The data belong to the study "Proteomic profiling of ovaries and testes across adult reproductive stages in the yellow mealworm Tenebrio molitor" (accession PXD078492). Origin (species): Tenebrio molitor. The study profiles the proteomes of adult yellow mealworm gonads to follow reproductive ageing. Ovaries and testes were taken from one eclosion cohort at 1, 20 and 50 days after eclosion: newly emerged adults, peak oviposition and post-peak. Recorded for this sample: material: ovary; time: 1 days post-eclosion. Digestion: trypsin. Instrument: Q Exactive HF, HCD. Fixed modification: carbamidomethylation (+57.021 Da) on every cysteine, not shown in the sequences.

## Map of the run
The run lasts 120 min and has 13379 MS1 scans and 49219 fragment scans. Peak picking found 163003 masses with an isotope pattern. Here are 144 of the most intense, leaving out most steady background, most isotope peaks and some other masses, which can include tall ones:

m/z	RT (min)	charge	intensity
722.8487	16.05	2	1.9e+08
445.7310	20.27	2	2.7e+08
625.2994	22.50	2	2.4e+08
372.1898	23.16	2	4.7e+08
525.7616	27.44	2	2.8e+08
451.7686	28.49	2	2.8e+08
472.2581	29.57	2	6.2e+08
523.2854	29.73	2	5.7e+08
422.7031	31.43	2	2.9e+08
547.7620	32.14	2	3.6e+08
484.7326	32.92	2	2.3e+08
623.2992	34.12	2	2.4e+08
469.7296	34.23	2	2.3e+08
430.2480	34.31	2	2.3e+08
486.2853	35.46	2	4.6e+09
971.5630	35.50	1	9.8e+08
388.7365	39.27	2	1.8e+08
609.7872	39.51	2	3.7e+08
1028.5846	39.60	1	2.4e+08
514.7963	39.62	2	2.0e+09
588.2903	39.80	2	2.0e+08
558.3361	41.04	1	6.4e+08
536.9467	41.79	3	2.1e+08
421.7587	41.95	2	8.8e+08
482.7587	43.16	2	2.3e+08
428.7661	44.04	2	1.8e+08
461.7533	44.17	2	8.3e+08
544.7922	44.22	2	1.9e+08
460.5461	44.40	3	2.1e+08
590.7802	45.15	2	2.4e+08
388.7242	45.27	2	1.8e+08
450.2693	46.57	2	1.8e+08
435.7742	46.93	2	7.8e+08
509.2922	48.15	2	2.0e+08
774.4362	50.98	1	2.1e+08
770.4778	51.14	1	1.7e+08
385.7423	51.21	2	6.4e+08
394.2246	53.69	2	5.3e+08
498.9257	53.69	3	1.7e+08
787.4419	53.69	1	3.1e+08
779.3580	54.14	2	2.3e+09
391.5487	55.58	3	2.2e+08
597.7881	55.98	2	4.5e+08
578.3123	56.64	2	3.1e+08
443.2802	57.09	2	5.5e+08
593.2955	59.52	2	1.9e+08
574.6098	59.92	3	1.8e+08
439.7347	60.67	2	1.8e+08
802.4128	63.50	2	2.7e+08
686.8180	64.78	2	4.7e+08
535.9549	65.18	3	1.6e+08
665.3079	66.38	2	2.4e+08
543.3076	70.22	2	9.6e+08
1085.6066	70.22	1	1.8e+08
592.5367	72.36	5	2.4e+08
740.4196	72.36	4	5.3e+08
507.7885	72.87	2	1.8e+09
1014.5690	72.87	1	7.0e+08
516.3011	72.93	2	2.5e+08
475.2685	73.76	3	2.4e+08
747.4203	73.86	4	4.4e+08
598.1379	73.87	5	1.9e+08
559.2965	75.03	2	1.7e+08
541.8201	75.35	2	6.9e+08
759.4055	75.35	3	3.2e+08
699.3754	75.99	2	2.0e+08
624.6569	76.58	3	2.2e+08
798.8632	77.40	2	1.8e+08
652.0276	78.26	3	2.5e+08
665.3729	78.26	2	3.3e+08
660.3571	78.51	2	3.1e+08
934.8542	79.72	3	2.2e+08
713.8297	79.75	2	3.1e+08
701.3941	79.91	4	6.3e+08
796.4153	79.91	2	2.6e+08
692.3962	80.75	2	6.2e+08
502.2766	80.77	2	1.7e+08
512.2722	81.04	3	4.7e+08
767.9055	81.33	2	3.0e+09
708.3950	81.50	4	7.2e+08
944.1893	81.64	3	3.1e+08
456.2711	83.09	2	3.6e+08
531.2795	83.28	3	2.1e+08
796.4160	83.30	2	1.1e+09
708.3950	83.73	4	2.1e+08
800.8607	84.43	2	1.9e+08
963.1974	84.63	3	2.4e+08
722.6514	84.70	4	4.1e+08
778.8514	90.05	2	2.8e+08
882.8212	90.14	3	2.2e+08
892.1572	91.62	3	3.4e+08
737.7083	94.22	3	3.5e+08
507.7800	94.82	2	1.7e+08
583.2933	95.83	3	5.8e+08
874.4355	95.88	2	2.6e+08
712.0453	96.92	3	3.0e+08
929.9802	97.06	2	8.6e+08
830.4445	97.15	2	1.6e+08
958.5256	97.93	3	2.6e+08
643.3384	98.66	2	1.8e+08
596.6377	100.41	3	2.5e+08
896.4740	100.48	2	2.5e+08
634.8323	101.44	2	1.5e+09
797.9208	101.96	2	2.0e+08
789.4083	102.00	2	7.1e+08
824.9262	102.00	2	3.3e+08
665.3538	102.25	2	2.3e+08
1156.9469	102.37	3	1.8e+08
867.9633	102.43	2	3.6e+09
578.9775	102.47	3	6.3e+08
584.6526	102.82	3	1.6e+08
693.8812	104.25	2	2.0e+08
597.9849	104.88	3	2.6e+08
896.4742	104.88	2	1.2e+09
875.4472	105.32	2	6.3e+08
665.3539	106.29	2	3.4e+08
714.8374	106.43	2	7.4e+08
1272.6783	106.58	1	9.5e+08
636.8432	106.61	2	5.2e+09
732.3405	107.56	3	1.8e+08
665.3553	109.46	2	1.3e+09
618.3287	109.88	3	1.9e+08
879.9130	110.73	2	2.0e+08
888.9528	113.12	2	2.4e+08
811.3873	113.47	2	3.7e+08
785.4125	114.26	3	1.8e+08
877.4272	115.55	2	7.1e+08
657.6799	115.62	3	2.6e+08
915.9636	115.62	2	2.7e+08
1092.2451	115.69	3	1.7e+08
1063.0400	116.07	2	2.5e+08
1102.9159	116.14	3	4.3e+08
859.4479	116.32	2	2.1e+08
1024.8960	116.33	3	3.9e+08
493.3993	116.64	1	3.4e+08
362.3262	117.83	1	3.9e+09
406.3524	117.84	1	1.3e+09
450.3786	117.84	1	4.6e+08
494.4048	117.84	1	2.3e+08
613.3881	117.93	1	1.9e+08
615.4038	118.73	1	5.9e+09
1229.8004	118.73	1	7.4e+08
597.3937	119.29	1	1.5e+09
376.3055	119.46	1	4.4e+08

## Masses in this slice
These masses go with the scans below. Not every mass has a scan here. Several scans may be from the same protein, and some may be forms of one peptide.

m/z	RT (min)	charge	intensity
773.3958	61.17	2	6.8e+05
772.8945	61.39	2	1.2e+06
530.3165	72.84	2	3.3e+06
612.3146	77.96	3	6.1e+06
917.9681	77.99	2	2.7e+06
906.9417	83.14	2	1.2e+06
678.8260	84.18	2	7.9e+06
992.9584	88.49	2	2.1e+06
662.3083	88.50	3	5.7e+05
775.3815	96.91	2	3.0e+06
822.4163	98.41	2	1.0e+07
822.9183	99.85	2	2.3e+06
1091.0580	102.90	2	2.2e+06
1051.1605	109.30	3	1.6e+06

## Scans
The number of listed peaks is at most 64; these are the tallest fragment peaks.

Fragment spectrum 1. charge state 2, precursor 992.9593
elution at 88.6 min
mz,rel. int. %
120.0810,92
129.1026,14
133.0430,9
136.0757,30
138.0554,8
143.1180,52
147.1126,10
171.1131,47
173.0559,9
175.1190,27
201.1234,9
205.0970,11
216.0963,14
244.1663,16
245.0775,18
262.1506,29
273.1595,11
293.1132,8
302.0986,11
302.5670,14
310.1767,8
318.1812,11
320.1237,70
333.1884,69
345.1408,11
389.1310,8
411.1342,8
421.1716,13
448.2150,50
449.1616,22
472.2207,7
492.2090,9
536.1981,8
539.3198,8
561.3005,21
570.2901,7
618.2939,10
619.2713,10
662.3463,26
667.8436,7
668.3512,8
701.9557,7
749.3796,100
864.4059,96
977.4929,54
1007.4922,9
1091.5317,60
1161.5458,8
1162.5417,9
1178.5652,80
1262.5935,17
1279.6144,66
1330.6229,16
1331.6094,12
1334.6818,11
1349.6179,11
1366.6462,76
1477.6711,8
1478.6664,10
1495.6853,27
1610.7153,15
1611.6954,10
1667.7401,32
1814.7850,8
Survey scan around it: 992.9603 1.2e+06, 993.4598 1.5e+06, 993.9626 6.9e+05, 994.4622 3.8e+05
Shortlist:
  AVFGDESTSNLDSTLDASR | high, 99%
Peak annotations: y7 749.3796, y8 864.4059, imm(F) 120.0810, y11 1178.5652, y13 1366.6462, FGD internal 320.1237, y3 333.1884, y12 1279.6144, y10 1091.5317, y9 977.4929, a2 143.1180, y4 448.2150, b2 171.1131, y16 1667.7401, y2 262.1506, y14 1495.6853, y1 175.1190, y6 662.3463, y5 561.3005, DE internal 245.0775, y12-NH3 1262.5935, y15 1610.7153, b3 318.1812, y13-NH3 1349.6179, GDE internal 302.0986, FG internal 205.0970, b6 619.2713, y14-NH3 1478.6664, GD internal 173.0559, y11-NH3 iso1 1162.5417, y11-NH3 1161.5458, GDES internal 389.1310, y14-H2O 1477.6711, b5-H2O 472.2207

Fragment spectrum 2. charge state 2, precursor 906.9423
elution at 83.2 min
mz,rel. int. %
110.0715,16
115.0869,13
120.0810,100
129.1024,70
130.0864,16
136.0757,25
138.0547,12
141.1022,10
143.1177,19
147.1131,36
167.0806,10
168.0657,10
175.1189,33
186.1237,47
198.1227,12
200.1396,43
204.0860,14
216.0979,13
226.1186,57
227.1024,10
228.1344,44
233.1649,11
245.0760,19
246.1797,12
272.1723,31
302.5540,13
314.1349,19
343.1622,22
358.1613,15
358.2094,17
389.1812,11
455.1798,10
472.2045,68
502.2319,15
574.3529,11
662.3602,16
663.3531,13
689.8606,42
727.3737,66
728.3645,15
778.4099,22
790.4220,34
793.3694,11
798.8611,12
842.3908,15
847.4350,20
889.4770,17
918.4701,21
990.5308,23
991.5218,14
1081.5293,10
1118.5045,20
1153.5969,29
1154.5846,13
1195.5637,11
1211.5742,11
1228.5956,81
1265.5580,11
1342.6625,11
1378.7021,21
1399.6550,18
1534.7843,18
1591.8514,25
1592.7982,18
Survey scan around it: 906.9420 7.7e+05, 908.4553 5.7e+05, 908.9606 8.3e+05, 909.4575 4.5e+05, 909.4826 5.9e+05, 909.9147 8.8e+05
Shortlist:
  NIDEIPEFQPGNTPNK | fairly high, 90%
Peak annotations: imm(F) 120.0810, y11 1228.5956, y1-H2O 129.1024, b4 472.2045, y7 727.3737, b2 228.1344, a2 200.1396, y1 147.1131, b3 343.1622, y3 358.2094, y1-NH3 130.0864, IDE internal 358.1613, PEFQ internal 502.2319, y11-NH3 1211.5742, b4-NH3 455.1798

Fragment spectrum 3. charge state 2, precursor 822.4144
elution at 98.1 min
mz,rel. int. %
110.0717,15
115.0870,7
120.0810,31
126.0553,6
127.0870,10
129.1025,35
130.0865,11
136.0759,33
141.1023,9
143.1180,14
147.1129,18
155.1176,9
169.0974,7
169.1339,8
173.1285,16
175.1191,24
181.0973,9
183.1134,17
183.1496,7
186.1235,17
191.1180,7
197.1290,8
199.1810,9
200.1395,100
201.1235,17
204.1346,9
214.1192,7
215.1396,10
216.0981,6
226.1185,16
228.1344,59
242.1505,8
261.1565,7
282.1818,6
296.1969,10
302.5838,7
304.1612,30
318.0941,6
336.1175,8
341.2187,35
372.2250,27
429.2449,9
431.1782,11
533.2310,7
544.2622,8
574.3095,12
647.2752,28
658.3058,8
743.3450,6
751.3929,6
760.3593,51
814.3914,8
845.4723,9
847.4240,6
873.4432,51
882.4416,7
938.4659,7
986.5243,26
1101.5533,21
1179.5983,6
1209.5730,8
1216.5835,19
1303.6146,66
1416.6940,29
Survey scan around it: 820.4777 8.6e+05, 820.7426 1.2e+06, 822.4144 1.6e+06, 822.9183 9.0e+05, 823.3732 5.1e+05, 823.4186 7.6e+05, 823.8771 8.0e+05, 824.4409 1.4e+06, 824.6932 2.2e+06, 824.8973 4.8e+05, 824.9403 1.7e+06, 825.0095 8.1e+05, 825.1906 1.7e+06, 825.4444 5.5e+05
Shortlist:
  NLLSDDIILNNDER | high, 99%
Peak annotations: a2 200.1395, y11 1303.6146, b2 228.1344, y6 760.3593, y7 873.4432, b3 341.2187, y2 304.1612, y12 1416.6940, y5 647.2752, y8 986.5243, y1 175.1191, y9 1101.5533, y10 1216.5835, LS internal 201.1235, LS-H2O internal 183.1134, LS-CO internal 173.1285, LSDD internal 431.1782, b6 658.3058, y4 533.2310, SDD internal 318.0941

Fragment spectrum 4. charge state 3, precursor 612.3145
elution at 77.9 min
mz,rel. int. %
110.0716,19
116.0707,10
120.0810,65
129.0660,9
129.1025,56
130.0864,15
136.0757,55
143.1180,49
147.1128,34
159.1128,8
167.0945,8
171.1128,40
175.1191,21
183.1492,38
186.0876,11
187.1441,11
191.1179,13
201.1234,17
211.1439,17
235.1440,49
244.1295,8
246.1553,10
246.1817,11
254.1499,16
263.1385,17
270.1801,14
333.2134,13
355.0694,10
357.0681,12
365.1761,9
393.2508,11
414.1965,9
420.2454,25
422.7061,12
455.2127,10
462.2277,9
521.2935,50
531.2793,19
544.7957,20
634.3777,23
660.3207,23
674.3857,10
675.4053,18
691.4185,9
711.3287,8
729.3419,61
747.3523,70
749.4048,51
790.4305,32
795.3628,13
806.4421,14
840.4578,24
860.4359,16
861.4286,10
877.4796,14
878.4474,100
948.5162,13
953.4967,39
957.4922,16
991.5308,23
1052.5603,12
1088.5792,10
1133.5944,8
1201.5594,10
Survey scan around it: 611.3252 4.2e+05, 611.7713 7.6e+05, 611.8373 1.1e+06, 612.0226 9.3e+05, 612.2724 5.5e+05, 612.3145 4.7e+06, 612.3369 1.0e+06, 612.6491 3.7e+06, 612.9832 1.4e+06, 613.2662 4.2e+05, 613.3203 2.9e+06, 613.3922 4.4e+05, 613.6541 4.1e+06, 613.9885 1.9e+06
Shortlist:
  KDTSVESPIEDITSSVK | high, 99%
Peak annotations: y8 878.4474, b7 747.3523, b7-H2O 729.3419, y1-H2O 129.1025, y7 749.4048, y5 521.2935, PI-CO internal 183.1492, y1 147.1128, y4 420.2454, y6 634.3777, b6 660.3207, y9 991.5308, y10++ 544.7957, b5 531.2793, PI internal 211.1439, y8-H2O 860.4359, b9 957.4922, y1-NH3 130.0864, y3 333.2134, b8++ 422.7061, y2 246.1817, PIED internal 455.2127, b11 1201.5594, y8-NH3 861.4286, y10 1088.5792, b4-H2O 414.1965, b7-H2O++ 365.1761, b2 244.1295

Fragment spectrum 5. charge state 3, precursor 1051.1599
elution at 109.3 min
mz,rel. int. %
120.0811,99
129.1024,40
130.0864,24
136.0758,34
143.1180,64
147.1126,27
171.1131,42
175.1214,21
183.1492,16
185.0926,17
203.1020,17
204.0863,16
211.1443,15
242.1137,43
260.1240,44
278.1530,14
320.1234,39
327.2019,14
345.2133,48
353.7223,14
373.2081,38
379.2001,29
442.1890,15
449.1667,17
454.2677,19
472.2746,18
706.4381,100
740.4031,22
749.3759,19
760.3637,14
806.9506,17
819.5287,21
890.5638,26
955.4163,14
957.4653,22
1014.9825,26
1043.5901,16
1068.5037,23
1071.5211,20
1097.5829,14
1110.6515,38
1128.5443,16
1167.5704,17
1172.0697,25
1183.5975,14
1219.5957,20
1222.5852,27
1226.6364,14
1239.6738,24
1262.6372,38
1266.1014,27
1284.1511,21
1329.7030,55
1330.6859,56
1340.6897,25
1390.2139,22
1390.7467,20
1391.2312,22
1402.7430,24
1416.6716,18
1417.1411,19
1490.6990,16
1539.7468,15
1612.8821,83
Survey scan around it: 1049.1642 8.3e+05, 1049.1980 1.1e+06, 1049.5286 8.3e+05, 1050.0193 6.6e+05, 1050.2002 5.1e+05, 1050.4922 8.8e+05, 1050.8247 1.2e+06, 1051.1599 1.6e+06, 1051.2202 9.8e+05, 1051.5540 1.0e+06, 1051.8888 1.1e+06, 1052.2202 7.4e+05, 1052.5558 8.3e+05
Shortlist:
  AVFGDESTSNLDSTLDASRDNVDFTITMK isolated at M+2 | high, 99%
Peak annotations: imm(F) 120.0811, a2 143.1180, b2 171.1131, y1-H2O 129.1024, FGD internal 320.1234, y3 379.2001, y23++ 1266.1014, y22++ 1222.5852, y1 147.1126, y18++ 1014.9825, y21++ 1172.0697, y1-NH3 130.0864, y6 740.4031, y17++ 957.4653, y19++ 1071.5211, y13++ 749.3759, FGDE internal 449.1667, y20++ 1128.5443, y2 278.1530

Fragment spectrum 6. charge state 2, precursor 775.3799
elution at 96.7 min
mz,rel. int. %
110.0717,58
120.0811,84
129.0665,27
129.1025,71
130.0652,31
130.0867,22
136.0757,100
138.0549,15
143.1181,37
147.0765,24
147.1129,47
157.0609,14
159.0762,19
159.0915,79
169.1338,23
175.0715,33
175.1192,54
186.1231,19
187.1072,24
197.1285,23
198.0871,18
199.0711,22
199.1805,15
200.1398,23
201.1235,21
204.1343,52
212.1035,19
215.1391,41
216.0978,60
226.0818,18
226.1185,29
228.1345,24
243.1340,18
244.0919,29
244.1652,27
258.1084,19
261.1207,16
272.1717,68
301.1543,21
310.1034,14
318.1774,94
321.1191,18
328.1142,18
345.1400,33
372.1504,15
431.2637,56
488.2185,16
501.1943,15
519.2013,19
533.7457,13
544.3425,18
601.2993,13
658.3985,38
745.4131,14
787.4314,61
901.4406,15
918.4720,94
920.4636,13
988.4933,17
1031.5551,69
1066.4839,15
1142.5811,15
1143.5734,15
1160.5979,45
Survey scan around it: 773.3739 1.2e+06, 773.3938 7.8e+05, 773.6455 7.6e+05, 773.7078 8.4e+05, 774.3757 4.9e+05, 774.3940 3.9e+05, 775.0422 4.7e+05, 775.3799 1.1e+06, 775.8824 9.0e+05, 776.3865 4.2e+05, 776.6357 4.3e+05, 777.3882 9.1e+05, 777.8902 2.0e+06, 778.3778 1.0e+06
Shortlist:
  SSSQELMENLLNGK | high, 99%
Peak annotations: y3 318.1774, y8 918.4720, y1-H2O 129.1025, y9 1031.5551, y7 787.4314, y4 431.2637, y2 204.1343, y1 147.1129, y10 1160.5979, SQE internal 345.1400, b2 175.0715, b3-H2O 244.0919, y2-NH3 187.1072, a2 147.0765, y1-NH3 130.0867, y3-NH3 301.1543, y2-H2O 186.1231, b5 519.2013, y5 544.3425, LMEN internal 488.2185, b4-H2O 372.1504, y8-NH3 901.4406, b5-H2O 501.1943, y10-NH3 1143.5734, y10-H2O 1142.5811, b2-H2O 157.0609

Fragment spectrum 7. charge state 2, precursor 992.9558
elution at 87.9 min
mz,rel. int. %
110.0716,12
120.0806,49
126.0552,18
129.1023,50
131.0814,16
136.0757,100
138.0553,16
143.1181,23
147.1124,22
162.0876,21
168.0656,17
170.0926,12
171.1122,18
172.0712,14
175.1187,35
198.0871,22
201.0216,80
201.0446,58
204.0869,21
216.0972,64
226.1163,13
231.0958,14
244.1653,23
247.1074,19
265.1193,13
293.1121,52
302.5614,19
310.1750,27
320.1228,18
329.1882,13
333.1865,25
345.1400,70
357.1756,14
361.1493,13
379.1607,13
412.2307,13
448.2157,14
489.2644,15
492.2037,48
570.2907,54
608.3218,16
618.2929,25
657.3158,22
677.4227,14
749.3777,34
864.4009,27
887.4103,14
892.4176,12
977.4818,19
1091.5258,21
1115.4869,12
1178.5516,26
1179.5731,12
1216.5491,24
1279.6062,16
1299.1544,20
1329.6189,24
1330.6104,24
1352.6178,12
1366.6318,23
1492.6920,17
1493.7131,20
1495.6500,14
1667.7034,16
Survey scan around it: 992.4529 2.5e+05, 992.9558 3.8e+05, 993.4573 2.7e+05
The same precursor as scan 1. Recurring here: that scan's y4, y7, y8, y9, y10, y11, y12 and y13.
Shortlist:
  AVFGDESTSNLDSTLDASR | high, 99%
Peak annotations: imm(F) 120.0806, y1 175.1187, y7 749.3777, y8 864.4009, y11 1178.5516, y3 333.1865, a2 143.1181, y13 1366.6318, y10 1091.5258, y9 977.4818, b2 171.1122, FGD internal 320.1228, y16 1667.7034, y12 1279.6062, y4 448.2157, y14 1495.6500

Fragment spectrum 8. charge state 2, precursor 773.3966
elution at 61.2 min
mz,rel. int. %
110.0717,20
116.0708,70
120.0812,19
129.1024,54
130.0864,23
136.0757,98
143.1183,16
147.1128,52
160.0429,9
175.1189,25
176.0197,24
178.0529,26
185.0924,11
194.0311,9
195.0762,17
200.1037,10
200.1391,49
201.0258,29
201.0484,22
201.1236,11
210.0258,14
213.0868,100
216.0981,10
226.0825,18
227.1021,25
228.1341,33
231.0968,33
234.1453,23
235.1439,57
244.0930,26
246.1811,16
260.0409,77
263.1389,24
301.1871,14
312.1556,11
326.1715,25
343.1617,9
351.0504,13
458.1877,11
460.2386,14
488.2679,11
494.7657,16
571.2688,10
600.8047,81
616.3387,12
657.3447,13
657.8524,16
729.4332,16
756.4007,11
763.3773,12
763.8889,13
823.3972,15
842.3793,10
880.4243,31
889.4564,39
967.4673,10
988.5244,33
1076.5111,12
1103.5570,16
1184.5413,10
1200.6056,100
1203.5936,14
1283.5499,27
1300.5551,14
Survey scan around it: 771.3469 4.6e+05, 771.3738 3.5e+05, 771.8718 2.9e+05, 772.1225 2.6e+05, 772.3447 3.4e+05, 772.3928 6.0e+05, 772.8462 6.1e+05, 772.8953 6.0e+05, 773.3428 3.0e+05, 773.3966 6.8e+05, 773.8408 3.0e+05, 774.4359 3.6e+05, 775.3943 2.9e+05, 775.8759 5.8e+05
Shortlist:
  ETLPDVCLRPESK isolated at M+2 | high, 99%
Peak annotations: b2-H2O 213.0868, y10 1200.6056, y10++ 600.8047, y1-H2O 129.1024, y1 147.1128, y7 889.4564, y8 988.5244, b2 231.0968, b3-H2O 326.1715, y1-NH3 130.0864, y2 234.1453, y8++ 494.7657, y6 729.4332, y9 1103.5570, y11++ iso1 657.8524, y4 460.2386, prec-NH3++ 763.8889, y11++ 657.3447, prec-H2O++ 763.3773, y5 616.3387, PDV internal 312.1556

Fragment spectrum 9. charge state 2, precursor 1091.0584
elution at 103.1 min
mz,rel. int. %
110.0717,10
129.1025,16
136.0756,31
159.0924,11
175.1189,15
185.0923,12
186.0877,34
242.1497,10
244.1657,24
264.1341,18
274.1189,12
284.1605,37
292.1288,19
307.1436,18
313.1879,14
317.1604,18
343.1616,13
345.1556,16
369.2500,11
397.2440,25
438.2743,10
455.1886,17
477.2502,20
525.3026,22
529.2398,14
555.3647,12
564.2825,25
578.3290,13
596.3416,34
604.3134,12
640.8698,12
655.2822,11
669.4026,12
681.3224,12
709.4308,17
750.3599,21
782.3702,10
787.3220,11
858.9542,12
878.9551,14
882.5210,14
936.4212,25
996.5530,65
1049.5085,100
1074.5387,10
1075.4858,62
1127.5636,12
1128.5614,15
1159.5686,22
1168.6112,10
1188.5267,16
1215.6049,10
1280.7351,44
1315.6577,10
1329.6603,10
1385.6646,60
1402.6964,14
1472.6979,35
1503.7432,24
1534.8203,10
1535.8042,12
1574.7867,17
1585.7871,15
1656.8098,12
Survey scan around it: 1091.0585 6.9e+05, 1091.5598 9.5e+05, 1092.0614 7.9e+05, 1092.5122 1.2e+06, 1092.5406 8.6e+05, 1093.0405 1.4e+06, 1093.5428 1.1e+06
Shortlist:
  SPVLQALSPEPSEEICSLPK | high, 99%
Peak annotations: y12 1385.6646, b3 284.1605, y13 1472.6979, b6 596.3416, b4 397.2440, y2 244.1657, y10 1159.5686, b5 525.3026, b7 709.4308, y1-H2O 129.1025, y14 1585.7871, LQA internal 313.1879, b6-H2O 578.3290, y15 1656.8098, y5 604.3134, b2 185.0923, a4 369.2500, PVLQ internal 438.2743

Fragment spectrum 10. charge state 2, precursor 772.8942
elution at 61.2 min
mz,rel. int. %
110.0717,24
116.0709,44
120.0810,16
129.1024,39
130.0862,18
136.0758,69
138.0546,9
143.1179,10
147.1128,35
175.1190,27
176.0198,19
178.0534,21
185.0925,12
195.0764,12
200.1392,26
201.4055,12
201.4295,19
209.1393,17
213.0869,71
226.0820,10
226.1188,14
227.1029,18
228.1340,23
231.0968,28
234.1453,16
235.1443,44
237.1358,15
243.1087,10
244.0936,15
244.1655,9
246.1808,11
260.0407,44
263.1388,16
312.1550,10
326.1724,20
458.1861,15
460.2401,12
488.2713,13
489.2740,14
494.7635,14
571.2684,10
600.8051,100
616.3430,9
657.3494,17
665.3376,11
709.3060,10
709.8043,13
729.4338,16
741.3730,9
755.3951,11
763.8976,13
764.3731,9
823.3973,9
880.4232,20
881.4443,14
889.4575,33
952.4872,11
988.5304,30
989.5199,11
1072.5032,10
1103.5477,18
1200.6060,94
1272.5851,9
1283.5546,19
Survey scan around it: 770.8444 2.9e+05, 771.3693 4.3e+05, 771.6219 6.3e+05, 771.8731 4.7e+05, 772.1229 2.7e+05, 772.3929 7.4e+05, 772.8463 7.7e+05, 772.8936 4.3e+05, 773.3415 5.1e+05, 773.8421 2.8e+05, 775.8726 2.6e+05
Shortlist:
  ETLPDVCLRPESK isolated at M+1 | high, 99%
Peak annotations: y10++ 600.8051, y10 1200.6060, b2-H2O 213.0869, y1-H2O 129.1024, y1 147.1128, y7 889.4575, y8 988.5304, b2 231.0968, b3-H2O 326.1724, y1-NH3 130.0862, y9 1103.5477, y11++ 657.3494, y2 234.1453, y6 729.4338, y8++ 494.7635, y4 460.2401, PDV internal 312.1550, y5 616.3430, PDVCLR internal 741.3730

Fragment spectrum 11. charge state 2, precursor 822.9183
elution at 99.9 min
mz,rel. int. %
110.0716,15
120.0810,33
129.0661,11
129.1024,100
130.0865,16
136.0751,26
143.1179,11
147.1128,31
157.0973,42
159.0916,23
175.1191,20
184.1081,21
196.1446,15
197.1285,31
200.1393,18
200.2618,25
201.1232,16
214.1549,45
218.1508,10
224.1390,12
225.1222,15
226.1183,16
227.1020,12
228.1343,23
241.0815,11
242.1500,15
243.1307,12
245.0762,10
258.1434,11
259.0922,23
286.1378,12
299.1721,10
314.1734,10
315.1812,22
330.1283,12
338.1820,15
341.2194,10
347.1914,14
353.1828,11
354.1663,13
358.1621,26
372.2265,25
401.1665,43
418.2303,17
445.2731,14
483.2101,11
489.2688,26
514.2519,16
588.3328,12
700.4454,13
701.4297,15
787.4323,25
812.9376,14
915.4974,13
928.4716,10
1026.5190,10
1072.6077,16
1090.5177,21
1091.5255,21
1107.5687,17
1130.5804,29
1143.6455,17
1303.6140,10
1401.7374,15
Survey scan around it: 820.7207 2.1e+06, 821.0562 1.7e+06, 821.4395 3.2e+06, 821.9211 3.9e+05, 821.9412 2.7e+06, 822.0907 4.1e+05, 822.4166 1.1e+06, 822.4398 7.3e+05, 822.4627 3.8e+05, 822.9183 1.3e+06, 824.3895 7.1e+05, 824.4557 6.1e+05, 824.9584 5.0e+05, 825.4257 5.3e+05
Shortlist: none found

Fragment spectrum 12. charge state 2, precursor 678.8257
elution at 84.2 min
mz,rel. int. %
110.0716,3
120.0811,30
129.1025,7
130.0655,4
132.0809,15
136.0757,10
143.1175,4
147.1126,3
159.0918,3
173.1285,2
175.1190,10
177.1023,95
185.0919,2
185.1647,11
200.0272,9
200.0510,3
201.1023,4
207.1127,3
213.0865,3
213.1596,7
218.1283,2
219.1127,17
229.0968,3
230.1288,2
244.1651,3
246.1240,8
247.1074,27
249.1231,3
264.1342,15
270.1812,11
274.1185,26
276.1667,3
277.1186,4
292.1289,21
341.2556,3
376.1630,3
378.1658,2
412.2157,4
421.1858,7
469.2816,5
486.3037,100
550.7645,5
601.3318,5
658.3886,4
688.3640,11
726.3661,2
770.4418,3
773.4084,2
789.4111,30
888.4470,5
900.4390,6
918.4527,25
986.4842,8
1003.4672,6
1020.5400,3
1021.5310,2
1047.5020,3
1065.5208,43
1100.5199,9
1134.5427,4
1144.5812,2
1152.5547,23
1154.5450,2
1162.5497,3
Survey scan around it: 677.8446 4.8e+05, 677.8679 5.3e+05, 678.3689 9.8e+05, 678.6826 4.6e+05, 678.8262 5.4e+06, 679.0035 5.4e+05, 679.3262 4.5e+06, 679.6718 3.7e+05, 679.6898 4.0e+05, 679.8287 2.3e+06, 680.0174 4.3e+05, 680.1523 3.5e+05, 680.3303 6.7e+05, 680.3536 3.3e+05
Shortlist: unknown

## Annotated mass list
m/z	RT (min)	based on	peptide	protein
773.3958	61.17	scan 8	ETLPDVCLRPESK isolated at M+2	Uncharacterized protein (A0A8J6LHY3)
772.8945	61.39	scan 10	ETLPDVCLRPESK isolated at M+1	Uncharacterized protein (A0A8J6LHY3)
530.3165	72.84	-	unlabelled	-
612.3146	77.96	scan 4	KDTSVESPIEDITSSVK	Uncharacterized protein (A0A8J6LHY3)
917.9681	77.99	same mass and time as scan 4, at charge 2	KDTSVESPIEDITSSVK	Uncharacterized protein (A0A8J6LHY3)
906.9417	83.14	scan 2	NIDEIPEFQPGNTPNK	Uncharacterized protein (A0A8J6LHY3)
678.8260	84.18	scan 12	unlabelled	-
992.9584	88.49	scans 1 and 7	AVFGDESTSNLDSTLDASR	Uncharacterized protein (A0A8J6LHY3)
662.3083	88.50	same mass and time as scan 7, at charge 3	AVFGDESTSNLDSTLDASR	Uncharacterized protein (A0A8J6LHY3)
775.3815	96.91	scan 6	SSSQELMENLLNGK	Uncharacterized protein (A0A8J6LHY3)
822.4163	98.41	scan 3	NLLSDDIILNNDER	Uncharacterized protein (A0A8J6LHY3)
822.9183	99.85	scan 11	unlabelled	-
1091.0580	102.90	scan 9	SPVLQALSPEPSEEICSLPK	Uncharacterized protein (A0A8J6LHY3)
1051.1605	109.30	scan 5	AVFGDESTSNLDSTLDASRDNVDFTITMK isolated at M+2	Uncharacterized protein (A0A8J6LHY3)

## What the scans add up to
- Scans 1, 2, 3, 4, 5, 6, 7, 8, 9 and 10: 8 peptides of Uncharacterized protein (GEV33_008585, A0A8J6LHY3). These scans cover residues 710-739, 772-800, 864-877, 931-943, 1135-1154 and 1190-1206 of its 1277 residues.